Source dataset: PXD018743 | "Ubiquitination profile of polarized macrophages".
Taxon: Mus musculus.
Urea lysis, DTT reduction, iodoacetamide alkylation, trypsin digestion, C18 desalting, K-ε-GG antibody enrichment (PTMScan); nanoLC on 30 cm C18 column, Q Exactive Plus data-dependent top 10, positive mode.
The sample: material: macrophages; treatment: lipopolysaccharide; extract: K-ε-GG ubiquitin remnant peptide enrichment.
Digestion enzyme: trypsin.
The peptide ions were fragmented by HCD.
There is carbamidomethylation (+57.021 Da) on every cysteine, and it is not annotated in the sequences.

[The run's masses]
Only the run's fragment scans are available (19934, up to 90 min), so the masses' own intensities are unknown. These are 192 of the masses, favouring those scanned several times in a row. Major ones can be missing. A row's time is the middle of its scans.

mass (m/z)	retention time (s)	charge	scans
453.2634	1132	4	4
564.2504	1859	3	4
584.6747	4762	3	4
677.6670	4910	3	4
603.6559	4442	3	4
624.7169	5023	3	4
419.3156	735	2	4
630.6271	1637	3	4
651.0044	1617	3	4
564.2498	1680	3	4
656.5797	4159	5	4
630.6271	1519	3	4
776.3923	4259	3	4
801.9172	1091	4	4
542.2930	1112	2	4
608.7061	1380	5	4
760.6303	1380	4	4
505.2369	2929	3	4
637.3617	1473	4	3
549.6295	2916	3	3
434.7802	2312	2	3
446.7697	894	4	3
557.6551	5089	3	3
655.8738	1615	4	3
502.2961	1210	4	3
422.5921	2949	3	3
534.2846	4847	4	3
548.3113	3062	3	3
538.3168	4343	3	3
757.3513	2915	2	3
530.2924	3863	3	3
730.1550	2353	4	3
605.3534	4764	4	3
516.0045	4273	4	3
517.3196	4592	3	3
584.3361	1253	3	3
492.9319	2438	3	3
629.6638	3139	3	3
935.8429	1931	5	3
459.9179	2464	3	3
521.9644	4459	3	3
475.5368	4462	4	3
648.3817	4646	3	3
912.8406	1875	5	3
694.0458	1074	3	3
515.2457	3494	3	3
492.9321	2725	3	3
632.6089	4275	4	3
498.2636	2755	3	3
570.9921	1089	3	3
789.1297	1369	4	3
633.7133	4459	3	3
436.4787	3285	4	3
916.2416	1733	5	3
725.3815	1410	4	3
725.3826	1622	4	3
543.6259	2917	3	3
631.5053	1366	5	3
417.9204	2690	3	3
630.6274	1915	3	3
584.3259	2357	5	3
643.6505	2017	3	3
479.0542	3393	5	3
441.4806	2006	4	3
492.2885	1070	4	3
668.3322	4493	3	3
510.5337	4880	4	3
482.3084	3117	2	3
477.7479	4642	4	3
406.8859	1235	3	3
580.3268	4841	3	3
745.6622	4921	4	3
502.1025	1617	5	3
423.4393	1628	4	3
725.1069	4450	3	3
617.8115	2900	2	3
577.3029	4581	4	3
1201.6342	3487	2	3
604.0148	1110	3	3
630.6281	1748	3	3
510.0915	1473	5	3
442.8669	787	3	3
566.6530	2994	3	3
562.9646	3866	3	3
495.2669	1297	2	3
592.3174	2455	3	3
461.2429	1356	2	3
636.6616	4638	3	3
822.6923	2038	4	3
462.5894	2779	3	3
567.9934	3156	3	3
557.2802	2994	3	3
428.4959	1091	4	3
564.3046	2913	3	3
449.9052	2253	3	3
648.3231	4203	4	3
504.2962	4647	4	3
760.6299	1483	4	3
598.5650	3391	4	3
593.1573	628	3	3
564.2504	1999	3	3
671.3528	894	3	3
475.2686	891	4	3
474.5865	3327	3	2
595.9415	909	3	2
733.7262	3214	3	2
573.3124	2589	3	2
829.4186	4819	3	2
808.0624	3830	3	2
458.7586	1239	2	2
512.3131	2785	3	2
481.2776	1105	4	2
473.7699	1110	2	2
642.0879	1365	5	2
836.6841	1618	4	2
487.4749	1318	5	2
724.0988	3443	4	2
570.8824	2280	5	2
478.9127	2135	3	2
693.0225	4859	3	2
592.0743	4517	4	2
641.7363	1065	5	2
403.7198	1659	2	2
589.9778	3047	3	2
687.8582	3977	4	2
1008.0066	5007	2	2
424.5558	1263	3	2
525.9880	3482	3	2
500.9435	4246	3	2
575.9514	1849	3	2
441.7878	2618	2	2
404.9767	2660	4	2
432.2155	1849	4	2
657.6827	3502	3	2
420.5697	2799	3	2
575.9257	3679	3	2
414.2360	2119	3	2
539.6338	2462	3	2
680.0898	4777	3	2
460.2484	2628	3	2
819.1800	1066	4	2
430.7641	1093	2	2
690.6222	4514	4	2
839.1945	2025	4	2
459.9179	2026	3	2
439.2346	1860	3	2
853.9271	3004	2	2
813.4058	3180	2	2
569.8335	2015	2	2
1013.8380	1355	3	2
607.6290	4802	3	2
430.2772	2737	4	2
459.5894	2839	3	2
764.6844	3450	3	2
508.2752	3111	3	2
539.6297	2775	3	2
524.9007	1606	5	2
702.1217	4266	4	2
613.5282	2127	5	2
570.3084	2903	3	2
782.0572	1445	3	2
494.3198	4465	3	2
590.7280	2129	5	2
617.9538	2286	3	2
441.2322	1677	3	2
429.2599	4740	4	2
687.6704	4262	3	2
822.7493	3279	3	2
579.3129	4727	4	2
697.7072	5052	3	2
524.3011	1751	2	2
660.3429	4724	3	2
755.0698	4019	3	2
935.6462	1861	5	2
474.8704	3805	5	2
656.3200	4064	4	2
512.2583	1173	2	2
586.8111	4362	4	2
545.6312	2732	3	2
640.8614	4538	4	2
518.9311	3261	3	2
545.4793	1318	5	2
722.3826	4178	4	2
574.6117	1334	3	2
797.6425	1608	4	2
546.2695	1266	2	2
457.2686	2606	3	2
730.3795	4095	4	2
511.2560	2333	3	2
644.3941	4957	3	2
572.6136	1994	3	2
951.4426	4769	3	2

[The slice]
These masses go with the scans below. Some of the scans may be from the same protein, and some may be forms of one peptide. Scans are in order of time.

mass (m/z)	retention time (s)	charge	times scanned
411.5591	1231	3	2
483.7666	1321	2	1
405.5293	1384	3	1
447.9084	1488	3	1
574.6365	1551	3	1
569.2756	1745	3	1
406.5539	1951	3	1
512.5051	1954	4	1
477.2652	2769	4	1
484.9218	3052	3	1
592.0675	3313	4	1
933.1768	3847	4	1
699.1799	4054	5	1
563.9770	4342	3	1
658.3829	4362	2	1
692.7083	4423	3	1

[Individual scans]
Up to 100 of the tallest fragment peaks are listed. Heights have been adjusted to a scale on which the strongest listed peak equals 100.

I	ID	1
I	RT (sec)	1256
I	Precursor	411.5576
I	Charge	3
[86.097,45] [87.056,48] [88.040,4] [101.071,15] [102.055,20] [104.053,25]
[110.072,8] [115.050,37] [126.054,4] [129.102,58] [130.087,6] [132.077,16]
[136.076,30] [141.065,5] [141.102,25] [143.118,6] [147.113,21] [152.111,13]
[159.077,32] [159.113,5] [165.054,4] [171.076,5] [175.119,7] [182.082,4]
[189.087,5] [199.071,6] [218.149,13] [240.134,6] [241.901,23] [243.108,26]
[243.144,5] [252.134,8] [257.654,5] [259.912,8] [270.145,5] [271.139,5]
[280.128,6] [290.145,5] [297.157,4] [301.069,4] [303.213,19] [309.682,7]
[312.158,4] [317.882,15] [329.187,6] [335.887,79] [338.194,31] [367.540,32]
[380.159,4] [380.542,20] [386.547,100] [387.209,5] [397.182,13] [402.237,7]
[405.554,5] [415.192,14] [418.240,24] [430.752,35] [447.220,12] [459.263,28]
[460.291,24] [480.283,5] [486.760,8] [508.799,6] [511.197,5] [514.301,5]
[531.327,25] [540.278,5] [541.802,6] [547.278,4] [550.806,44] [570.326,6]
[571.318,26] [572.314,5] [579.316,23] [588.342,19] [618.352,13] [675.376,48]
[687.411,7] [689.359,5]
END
Proposed peptides:
- ESVK[GG]GSLDRK, 99%
Ion assignments: y1-H2O = 129.102 | y6 = 675.376 | imm. L/I = 86.097 | y6++ = 338.194 | y7++ = 459.263 | y4 = 531.327 | y3 = 418.240 | y1 = 147.113 | a1 = 102.055 | y2 = 303.213 | y5 = 618.352 | y2++ = 152.111 | y5++ = 309.682 | b2-H2O = 199.071 | y1-NH3 = 130.087 | y6-H2O++ = 329.187 | y8++ = 508.799 | b4-H2O = 540.278 | b4-NH3++ = 271.139 | y4-NH3++ = 257.654 | a2 = 189.087 | prec-H2O+++ = 405.554 | y4-NH3 = 514.301 | imm. D = 88.040

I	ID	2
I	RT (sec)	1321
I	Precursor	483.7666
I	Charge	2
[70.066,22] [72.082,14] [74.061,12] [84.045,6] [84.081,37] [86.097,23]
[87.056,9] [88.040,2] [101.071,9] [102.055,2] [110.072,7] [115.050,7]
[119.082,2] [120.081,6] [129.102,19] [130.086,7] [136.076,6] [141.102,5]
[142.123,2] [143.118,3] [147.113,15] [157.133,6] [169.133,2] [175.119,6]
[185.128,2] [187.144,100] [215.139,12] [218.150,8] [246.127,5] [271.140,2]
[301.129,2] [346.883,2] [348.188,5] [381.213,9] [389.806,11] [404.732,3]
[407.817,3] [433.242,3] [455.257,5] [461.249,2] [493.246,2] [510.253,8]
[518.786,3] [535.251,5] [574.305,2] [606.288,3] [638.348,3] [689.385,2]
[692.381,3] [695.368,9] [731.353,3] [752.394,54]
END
Proposed peptides:
- TIK[GG]EYAK, 98%
Ion assignments: a2 = 187.144 | y5 = 752.394 | imm. K-NH3 = 84.081 | imm. L/I = 86.097 | y1-H2O = 129.102 | y1 = 147.113 | a1 = 74.061 | b2 = 215.139 | y3 = 381.213 | y4 = 510.253 | y2 = 218.150 | y1-NH3 = 130.086 | imm. E-H2O = 84.045 | imm. Y = 136.076 | internal K[GG]EY = 535.251 | y6++ = 433.242 | internal K[GG]EYA = 606.288 | imm. E = 102.055

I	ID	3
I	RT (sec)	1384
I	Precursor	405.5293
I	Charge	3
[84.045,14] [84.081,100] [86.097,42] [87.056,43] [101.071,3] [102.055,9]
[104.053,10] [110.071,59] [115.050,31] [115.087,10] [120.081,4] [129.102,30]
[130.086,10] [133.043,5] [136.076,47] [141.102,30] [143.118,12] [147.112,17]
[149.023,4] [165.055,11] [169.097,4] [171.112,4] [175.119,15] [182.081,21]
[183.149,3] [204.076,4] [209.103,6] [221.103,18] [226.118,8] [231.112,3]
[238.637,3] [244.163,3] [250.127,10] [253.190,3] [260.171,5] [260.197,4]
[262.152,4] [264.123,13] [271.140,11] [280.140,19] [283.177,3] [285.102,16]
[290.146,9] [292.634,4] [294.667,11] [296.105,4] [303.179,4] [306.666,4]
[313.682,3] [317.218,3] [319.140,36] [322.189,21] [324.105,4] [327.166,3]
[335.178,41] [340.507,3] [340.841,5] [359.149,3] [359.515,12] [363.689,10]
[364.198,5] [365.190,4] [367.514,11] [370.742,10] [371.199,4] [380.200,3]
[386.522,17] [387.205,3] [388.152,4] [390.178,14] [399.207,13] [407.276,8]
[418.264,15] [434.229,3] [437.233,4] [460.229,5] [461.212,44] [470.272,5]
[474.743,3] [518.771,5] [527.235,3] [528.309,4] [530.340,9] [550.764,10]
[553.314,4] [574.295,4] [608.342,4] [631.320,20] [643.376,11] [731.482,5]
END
Proposed peptides:
- M[Oxidation]HGK[GG]GLAAHY, 99%
Ion assignments: imm. H = 110.071 | imm. Y = 136.076 | y4 = 461.212 | imm. L/I = 86.097 | y2 = 319.140 | y1 = 182.081 | y6 = 631.320 | internal AAH = 280.140 | b2-CH4SO = 221.103 | b2 = 285.102 | y3 = 390.178 | imm. M = 104.053 | internal GK[GG]GL = 470.272 | y5 = 574.295 | b4++ = 292.634 | y7++ = 437.233 | y4++ = 231.112

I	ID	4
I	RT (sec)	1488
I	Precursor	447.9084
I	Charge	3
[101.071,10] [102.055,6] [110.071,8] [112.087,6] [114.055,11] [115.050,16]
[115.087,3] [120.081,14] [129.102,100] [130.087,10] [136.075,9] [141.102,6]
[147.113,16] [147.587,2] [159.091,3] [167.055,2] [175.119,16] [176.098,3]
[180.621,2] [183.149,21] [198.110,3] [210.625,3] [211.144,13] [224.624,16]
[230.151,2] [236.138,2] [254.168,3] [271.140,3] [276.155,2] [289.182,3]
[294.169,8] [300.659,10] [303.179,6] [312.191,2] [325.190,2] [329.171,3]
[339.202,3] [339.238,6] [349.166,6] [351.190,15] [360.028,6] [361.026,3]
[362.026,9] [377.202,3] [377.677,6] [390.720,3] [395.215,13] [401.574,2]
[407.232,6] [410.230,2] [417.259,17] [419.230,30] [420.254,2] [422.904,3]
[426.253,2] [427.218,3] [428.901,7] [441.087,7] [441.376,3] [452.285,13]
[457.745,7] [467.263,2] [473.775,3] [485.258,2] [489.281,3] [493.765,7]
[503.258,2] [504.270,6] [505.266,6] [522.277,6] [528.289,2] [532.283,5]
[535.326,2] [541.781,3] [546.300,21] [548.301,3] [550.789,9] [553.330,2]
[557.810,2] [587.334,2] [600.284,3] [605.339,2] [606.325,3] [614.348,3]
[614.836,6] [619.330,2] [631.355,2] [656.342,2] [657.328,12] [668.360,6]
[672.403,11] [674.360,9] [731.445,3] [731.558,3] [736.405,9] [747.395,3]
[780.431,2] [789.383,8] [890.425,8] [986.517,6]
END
Proposed peptides:
- [Acetyl]-AKPLTDQEK[GG]R, 99%
Ion assignments: y3 = 546.300 | y2 = 417.259 | y1 = 175.119 | b4 = 452.285 | y4-NH3 = 657.328 | b1 = 114.055 | imm. Q = 101.071 | y8++ = 550.789 | y4 = 674.360 | y6 = 890.425 | y5 = 789.383 | internal KPL = 339.238 | imm. E = 102.055 | imm. R-NH3 = 112.087 | b6 = 668.360 | y9++ = 614.836 | internal PLTD = 427.218 | y9-NH3++ = 606.325 | b3 = 339.202 | y8-H2O++ = 541.781 | y4-NH3++ = 329.171 | b5-H2O = 535.326 | y9+++ = 410.230 | b5 = 553.330 | y4-H2O = 656.342 | y3-H2O = 528.289 | internal PLT = 312.191

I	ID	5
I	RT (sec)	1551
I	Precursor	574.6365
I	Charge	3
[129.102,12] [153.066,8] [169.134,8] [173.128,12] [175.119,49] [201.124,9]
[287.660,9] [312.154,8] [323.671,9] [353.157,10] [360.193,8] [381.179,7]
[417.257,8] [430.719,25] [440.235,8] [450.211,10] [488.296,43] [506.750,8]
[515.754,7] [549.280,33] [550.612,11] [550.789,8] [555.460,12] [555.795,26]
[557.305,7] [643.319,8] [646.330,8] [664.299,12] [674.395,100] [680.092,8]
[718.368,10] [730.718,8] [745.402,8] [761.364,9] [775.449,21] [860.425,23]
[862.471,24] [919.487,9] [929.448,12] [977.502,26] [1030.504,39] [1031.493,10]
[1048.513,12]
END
Proposed peptides:
- VPHNTPVDSTVSAK[GG]R, 99%
Ion assignments: y5 = 674.395 | y1 = 175.119 | y3 = 488.296 | b10-H2O = 1030.504 | b5 = 549.280 | y8 = 977.502 | b8++ = 430.719 | y7 = 862.471 | b8 = 860.425 | y6 = 775.449 | b9-H2O = 929.448 | internal TV-CO = 173.128 | b10 = 1048.513 | b10-NH3 = 1031.493 | internal PHNT = 450.211 | internal HNT = 353.157 | b6++ = 323.671 | internal TV = 201.124 | b6 = 646.330 | b7 = 745.402 | internal PVD = 312.154 | a2 = 169.134 | y2 = 417.257 | b10-H2O++ = 515.754

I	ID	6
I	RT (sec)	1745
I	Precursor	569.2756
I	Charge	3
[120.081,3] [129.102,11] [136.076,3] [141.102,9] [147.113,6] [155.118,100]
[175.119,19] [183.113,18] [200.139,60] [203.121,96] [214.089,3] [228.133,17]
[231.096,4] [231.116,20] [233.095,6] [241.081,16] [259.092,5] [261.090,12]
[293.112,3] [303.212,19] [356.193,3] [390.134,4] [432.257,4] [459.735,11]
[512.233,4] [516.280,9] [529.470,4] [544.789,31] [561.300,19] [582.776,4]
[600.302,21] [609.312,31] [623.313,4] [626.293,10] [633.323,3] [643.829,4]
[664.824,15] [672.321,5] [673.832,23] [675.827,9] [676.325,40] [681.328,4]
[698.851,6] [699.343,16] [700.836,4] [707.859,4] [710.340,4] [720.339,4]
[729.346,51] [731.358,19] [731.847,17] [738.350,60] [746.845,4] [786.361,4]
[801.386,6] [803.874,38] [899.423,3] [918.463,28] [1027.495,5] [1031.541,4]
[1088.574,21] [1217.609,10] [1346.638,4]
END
Proposed peptides:
- VMEEEGLK[GG]DEEKR, 99%
Ion assignments: a2 = 203.121 | y11++ = 738.350 | y11-H2O++ = 729.346 | y5 = 676.325 | y12++ = 803.874 | y8++ = 544.789 | y9++ = 609.312 | y6 = 918.463 | y10++ = 673.832 | y9-H2O++ = 600.302 | y8 = 1088.574 | b2 = 231.116 | y2 = 303.212 | y1 = 175.119 | y4 = 561.300 | internal EE-H2O = 241.081 | y10-H2O++ = 664.824 | internal ME = 261.090 | y6++ = 459.735 | y9 = 1217.609 | y7++ = 516.280 | internal ME-CO = 233.095 | internal EE = 259.092 | y3 = 432.257 | internal EE-CO = 231.096 | y7 = 1031.541 | internal MEE = 390.134 | y10 = 1346.638

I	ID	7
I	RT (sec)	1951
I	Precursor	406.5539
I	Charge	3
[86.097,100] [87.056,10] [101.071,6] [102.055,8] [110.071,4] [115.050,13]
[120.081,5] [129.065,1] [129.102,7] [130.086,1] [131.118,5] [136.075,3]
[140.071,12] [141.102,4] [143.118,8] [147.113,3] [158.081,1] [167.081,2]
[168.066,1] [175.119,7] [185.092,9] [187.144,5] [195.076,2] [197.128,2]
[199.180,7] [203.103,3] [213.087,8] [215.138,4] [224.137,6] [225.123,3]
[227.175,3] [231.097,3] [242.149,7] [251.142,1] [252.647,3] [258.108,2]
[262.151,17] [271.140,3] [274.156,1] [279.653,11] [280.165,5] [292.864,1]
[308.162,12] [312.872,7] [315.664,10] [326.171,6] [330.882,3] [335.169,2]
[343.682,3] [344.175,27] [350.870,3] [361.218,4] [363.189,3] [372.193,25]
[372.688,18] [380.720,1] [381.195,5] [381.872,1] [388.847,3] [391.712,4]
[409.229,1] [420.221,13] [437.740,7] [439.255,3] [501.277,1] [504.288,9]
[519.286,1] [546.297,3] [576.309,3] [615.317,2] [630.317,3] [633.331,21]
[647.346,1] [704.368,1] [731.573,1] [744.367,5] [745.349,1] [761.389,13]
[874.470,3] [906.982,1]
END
Proposed peptides:
- ETLLQEK[GG]SR, 99%
Ion assignments: imm. L/I = 86.097 | y5-H2O++ = 372.193 | y4 = 633.331 | y5-NH3++ = 372.688 | y2 = 262.151 | y5 = 761.389 | y4-H2O++ = 308.162 | y3 = 504.288 | a1 = 102.055 | b2-H2O = 213.087 | internal LL-CO = 199.180 | y1 = 175.119 | y6++ = 437.740 | internal LQ = 242.149 | imm. Q = 101.071 | b3-H2O = 326.171 | internal TL-CO = 187.144 | y5-NH3 = 744.367 | y5++ = 381.195 | internal TL = 215.138 | y3++ = 252.647 | a2 = 203.103 | internal LL = 227.175 | y6 = 874.470 | b4-H2O = 439.255 | b2 = 231.097 | internal TL-H2O = 197.128 | y4-H2O = 615.317 | internal QE = 258.108

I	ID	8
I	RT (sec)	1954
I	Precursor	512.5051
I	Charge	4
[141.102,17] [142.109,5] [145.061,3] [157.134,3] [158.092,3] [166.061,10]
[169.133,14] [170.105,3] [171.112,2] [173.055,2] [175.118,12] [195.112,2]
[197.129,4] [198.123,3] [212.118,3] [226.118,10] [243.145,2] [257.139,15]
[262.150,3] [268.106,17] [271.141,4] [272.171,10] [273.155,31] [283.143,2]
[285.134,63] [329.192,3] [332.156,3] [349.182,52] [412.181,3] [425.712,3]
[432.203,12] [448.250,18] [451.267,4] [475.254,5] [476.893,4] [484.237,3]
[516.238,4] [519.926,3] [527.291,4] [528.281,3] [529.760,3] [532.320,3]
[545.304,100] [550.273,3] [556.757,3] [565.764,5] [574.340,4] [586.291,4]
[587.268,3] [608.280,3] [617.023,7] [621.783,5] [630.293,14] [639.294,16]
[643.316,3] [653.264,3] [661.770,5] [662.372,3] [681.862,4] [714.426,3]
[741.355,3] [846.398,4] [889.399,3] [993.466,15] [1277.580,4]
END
Proposed peptides:
- FHFSDKPQADSK[GG]PVSSR, 99%
Ion assignments: y5 = 545.304 | b2 = 285.134 | y3 = 349.182 | y5++ = 273.155 | y4 = 448.250 | a2 = 257.139 | internal PV-CO = 169.133 | b3 = 432.203 | y1 = 175.118 | internal PQ = 226.118 | b11-H2O++ = 621.783 | internal PV = 197.129 | internal ADSK[GG] = 516.238 | y10-NH3++ = 586.291 | y5-H2O = 527.291 | b10++ = 587.268 | y2 = 262.150 | b9++ = 529.760 | internal PQ-CO = 198.123 | internal PQADSK[GG] = 741.355 | y5-NH3 = 528.281 | y1-NH3 = 158.092 | y3-NH3 = 332.156 | internal PQAD = 412.181

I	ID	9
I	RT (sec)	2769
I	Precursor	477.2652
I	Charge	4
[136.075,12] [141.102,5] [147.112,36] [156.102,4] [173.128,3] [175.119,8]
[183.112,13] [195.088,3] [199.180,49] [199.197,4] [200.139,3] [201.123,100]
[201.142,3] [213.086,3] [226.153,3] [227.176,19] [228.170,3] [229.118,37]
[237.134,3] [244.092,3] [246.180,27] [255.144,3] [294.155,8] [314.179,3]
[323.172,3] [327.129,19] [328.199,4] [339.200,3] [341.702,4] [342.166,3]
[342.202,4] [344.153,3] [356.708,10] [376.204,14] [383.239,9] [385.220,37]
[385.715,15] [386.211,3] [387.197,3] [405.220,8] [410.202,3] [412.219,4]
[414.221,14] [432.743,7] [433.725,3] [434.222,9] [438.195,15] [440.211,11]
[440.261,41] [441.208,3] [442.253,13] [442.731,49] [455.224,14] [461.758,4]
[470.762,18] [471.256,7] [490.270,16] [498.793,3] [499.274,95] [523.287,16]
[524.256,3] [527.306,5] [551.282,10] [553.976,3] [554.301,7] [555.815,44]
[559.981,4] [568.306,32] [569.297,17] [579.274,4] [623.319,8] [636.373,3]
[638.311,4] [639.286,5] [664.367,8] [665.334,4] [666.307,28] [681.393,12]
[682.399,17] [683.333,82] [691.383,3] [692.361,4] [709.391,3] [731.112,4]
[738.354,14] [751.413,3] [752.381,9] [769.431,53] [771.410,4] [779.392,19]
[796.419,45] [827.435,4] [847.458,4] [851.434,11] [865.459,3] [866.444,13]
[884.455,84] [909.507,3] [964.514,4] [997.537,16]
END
Proposed peptides:
- DIKPDNLLLDSK[GG]GHVK, 99%
Ion assignments: a2 = 201.123 | y8++ = 499.274 | y7 = 884.455 | b6 = 683.333 | y6 = 769.431 | y7++ = 442.731 | internal LL-CO = 199.180 | b7 = 796.419 | y9++ = 555.815 | y4 = 440.261 | b2 = 229.118 | y6++ = 385.220 | y1 = 147.112 | b6-NH3 = 666.307 | y2 = 246.180 | internal PDN = 327.129 | b7-NH3 = 779.392 | internal LL = 227.176 | y5 = 682.399 | b5 = 569.297 | y8-H2O++ = 490.270 | y8 = 997.537 | internal KPDN = 455.224 | y7-H2O = 866.444 | internal PDNL = 440.211 | b5-H2O = 551.282 | y7-NH3++ = 434.222 | y3 = 383.239 | internal GHV = 294.155 | internal LLD = 342.202 | y5++ = 341.702 | y14+++ = 559.981 | b3-H2O = 339.200 | internal SK[GG]GH = 524.256 | internal GH = 195.088 | y6-H2O = 751.413 | internal PD = 213.086 | internal HV = 237.134 | y7-H2O++ = 433.725 | b6++ = 342.166 | internal KP = 226.153 | internal SK[GG]G = 387.197 | b8 = 909.507 | y2-H2O = 228.170

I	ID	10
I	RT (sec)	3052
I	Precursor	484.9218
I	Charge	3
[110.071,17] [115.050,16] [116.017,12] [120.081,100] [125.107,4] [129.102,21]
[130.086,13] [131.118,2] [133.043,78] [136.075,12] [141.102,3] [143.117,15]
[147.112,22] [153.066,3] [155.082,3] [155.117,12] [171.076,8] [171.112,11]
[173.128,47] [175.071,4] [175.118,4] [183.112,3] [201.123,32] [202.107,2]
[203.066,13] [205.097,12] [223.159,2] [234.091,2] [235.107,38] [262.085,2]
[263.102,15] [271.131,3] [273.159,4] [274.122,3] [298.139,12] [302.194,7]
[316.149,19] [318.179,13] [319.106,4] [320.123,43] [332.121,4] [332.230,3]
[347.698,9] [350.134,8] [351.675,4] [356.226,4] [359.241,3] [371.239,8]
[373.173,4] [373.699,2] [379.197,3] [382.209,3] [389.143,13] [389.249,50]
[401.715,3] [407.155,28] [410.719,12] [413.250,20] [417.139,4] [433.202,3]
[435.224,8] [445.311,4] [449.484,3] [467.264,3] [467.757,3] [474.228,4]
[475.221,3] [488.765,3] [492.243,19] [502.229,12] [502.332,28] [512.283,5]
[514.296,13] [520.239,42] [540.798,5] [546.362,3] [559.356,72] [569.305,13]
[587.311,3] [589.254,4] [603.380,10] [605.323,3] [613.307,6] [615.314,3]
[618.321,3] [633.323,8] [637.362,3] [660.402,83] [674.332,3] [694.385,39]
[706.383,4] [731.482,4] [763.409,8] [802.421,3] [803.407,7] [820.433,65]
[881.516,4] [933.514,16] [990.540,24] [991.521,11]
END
Proposed peptides:
- LSDFGLCTGLK[GG]K, 99%
Ion assignments: imm. F = 120.081 | y5 = 660.402 | imm. C(cam) = 133.043 | y4 = 559.356 | y6 = 820.433 | y2 = 389.249 | a2 = 173.128 | internal DFG = 320.123 | b5 = 520.239 | internal DF-CO = 235.107 | b2 = 201.123 | internal SDFG = 407.155 | y3 = 502.332 | y8 = 990.540 | y1 = 147.112 | y1-H2O = 129.102 | internal GLK[GG] = 413.250 | a5 = 492.243 | b3 = 316.149 | y7 = 933.514 | internal DF = 263.102 | internal GL-CO = 143.117 | y9++ = 569.305 | internal FGL = 318.179 | y1-NH3 = 130.086 | internal SD = 203.066 | internal TGLK[GG] = 514.296 | y6++ = 410.719 | b5-H2O = 502.229 | internal FG = 205.097 | b3-H2O = 298.139 | internal GL = 171.112 | b6 = 633.323 | internal SDF = 350.134 | y2-H2O = 371.239 | y6-NH3 = 803.407 | internal SD-CO = 175.071 | internal LK[GG] = 356.226 | internal CTG = 319.106 | internal SDF-H2O = 332.121 | internal LC = 274.122 | y6-H2O++ = 401.715 | a6 = 605.323 | b6-H2O = 615.314 | y6-H2O = 802.421 | y7++ = 467.264 | b2-H2O = 183.112 | internal CT = 262.085 | internal CT-CO = 234.091

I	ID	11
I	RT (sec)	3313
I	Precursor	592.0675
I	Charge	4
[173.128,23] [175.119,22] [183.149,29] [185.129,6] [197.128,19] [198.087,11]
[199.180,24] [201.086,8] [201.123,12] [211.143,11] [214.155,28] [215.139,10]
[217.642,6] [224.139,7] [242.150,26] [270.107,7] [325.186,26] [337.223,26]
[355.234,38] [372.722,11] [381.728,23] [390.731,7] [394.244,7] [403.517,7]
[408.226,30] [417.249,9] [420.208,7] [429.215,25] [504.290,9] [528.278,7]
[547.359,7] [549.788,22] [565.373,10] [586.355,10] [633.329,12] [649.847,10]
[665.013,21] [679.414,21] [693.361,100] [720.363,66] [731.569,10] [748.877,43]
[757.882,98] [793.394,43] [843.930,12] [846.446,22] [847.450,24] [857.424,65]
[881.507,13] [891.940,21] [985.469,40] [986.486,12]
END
Proposed peptides:
- QLIPLNTAESLSLQHSESK[GG]R, 99%
Ion assignments: y11++ = 693.361 | y12++ = 757.882 | y5 = 720.363 | y6 = 857.424 | y12-H2O++ = 748.877 | y13++ = 793.394 | y7 = 985.469 | b3 = 355.234 | internal IP-CO = 183.149 | a2 = 214.155 | b3-H2O = 337.223 | internal PLN = 325.186 | b2 = 242.150 | y6++ = 429.215 | internal SL-CO = 173.128 | y1 = 175.119 | y8++ = 549.788 | y15-H2O++ = 891.940 | b6 = 679.414 | y4 = 633.329 | internal SL = 201.123 | y14++ = 843.930 | internal IP = 211.143 | y10++ = 649.847 | b5 = 565.373 | y3 = 504.290 | internal AE = 201.086 | b5-H2O = 547.359 | b2-H2O = 224.139 | y6-H2O++ = 420.208

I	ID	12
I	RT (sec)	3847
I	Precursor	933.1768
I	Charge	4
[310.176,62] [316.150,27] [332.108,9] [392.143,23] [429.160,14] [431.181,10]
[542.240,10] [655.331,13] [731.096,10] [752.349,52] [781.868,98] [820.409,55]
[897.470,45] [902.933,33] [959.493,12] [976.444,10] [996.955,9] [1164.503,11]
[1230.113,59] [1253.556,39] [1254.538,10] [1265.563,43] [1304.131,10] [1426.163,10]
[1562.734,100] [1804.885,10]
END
Proposed peptides:
- SIDDTSNFDEFPESDILK[GG]PTVTTSSHPETDYK, 90%
Ion assignments: y14 = 1562.734 | y14++ = 781.868 | y2 = 310.176 | y21++ = 1230.113 | y21+++ = 820.409 | y6 = 752.349 | y11 = 1265.563 | y15++ = 902.933 | b3 = 316.150 | internal PESD = 429.160 | internal PESDIL = 655.331 | y16++ = 959.493 | y10 = 1164.503 | b4 = 431.181 | y15 = 1804.885 | y8 = 976.444 | internal DDT = 332.108

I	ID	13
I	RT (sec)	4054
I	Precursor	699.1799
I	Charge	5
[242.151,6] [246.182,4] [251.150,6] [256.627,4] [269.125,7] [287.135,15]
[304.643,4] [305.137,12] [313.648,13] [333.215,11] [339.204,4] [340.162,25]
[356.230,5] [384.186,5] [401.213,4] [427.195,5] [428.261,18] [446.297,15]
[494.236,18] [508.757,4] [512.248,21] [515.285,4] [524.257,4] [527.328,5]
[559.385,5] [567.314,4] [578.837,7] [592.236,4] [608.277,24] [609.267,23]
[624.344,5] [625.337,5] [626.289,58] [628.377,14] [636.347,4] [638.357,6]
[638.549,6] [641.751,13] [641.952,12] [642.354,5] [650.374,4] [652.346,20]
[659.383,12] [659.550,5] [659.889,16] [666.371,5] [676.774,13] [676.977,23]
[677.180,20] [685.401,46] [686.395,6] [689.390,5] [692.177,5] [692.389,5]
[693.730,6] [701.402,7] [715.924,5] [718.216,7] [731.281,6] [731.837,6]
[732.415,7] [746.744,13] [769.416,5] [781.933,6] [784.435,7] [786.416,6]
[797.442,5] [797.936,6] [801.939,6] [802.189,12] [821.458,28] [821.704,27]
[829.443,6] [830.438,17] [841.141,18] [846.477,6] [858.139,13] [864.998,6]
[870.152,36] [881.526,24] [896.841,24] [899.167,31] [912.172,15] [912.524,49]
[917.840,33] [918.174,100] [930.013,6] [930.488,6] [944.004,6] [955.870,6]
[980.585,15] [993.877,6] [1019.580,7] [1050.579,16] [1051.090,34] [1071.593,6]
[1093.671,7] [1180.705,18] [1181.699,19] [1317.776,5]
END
Proposed peptides: no peptide assigned

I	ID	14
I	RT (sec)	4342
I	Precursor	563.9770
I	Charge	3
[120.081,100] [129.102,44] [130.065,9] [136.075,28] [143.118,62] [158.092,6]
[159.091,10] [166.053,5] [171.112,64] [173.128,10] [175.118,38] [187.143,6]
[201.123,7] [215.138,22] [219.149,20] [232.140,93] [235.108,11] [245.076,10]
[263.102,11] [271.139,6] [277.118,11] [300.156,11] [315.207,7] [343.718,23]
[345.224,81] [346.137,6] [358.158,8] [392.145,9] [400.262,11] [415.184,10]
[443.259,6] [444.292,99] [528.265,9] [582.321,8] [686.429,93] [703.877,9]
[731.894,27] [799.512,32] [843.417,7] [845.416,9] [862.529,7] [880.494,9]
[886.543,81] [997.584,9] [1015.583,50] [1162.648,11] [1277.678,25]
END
Proposed peptides:
- LGLEDFESLK[GG]VIGR, 99%
Ion assignments: imm. F = 120.081 | y4 = 444.292 | y2 = 232.140 | y5 = 686.429 | y7 = 886.543 | y3 = 345.224 | b2 = 171.112 | a2 = 143.118 | y8 = 1015.583 | y1 = 175.118 | y6 = 799.512 | y10 = 1277.678 | y5++ = 343.718 | y6++ = 400.262 | internal FE = 277.118 | internal DF-CO = 235.108 | internal GLE = 300.156 | internal DF = 263.102 | y9 = 1162.648 | internal SL-CO = 173.128 | internal GLED = 415.184 | internal ED = 245.076 | internal EDF = 392.145 | b5 = 528.265 | y8-H2O = 997.584 | internal LED = 358.158 | internal SL = 201.123 | internal SLK[GG] = 443.259 | y1-NH3 = 158.092

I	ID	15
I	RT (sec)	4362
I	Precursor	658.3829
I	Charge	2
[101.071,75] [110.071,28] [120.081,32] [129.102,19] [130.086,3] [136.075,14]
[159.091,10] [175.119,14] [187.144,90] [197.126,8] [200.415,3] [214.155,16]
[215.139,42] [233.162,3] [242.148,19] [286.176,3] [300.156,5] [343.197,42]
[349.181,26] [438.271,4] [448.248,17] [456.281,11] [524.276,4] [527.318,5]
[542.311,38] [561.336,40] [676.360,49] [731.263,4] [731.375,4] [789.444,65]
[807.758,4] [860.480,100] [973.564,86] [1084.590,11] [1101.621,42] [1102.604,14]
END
Proposed peptides:
- TLQLALDLVSSR, 99%
Ion assignments: y8 = 860.480 | a2 = 187.144 | y9 = 973.564 | imm. Q = 101.071 | y7 = 789.444 | y6 = 676.360 | b2 = 215.139 | b3 = 343.197 | y10 = 1101.621 | y5 = 561.336 | y10-H2O++ = 542.311 | y3 = 349.181 | internal LQ = 242.148 | y4 = 448.248 | internal LQ-CO = 214.155 | y1 = 175.119 | b4 = 456.281 | y10-NH3 = 1084.590 | b2-H2O = 197.126 | b5 = 527.318 | internal ALD = 300.156 | b4-H2O = 438.271

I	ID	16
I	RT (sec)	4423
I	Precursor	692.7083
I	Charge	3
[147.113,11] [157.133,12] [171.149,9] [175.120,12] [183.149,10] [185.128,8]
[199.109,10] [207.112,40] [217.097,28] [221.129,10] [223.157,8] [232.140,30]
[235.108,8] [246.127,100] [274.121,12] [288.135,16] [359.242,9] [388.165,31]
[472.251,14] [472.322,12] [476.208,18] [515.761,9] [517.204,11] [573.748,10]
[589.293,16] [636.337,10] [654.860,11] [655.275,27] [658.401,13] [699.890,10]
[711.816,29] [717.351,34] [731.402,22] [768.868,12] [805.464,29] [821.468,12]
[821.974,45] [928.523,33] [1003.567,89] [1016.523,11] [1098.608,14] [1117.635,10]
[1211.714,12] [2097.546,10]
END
Proposed peptides:
- CINITK[GG]QTPTFWILAR, 98%
Ion assignments: a2 = 246.127 | y8 = 1003.567 | b3 = 388.165 | y6 = 805.464 | internal TK[GG]Q = 472.251 | y5 = 658.401 | b2 = 274.121 | y1 = 175.120 | y4 = 472.322 | b10++ = 636.337 | y3 = 359.242

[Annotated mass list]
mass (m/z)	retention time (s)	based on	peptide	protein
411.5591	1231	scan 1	ESVK[GG]GSLDRK	Dcun1d1
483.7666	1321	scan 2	TIK[GG]EYAK	Pygl
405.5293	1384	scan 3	M[Oxidation]HGK[GG]GLAAHY	Ap3b1
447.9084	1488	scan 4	[Acetyl]-AKPLTDQEK[GG]R	Pygl
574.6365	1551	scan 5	VPHNTPVDSTVSAK[GG]R	a variant or close relative of Nbr1
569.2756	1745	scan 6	VMEEEGLK[GG]DEEKR	Stk38
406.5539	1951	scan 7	ETLLQEK[GG]SR	Baz1a
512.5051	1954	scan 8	FHFSDKPQADSK[GG]PVSSR	Baz1a
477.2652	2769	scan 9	DIKPDNLLLDSK[GG]GHVK	Stk38
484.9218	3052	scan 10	LSDFGLCTGLK[GG]K	Stk38 (or a close relative)
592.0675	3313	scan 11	QLIPLNTAESLSLQHSESK[GG]R	Baz1a
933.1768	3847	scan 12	SIDDTSNFDEFPESDILK[GG]PTVTTSSHPETDYK	Stk38
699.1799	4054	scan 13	unlabelled	-
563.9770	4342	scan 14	LGLEDFESLK[GG]VIGR	Stk38
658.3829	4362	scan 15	TLQLALDLVSSR	Copb1
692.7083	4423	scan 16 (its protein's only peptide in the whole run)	CINITK[GG]QTPTFWILAR	Nae1 (rests on one peptide)

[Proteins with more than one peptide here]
- Scans 2 and 4: 2 peptides of Glycogen phosphorylase, liver form (Pygl, Q9ET01). These scans cover residues 2-11 and 817-823 of its 850 residues.
- Scans 6, 9, 10, 12 and 14: 5 peptides of Serine/threonine-protein kinase 38 (Stk38, Q91VJ4). These scans cover residues 51-63, 84-97, 212-239 and 403-434 of its 465 residues. 1 of the peptides could also come from a close relative.
- Scans 7, 8 and 11: 3 peptides of Bromodomain adjacent to zinc finger domain protein 1A (Baz1a, O88379). These scans cover residues 922-930, 943-959 and 1386-1405 of its 1555 residues.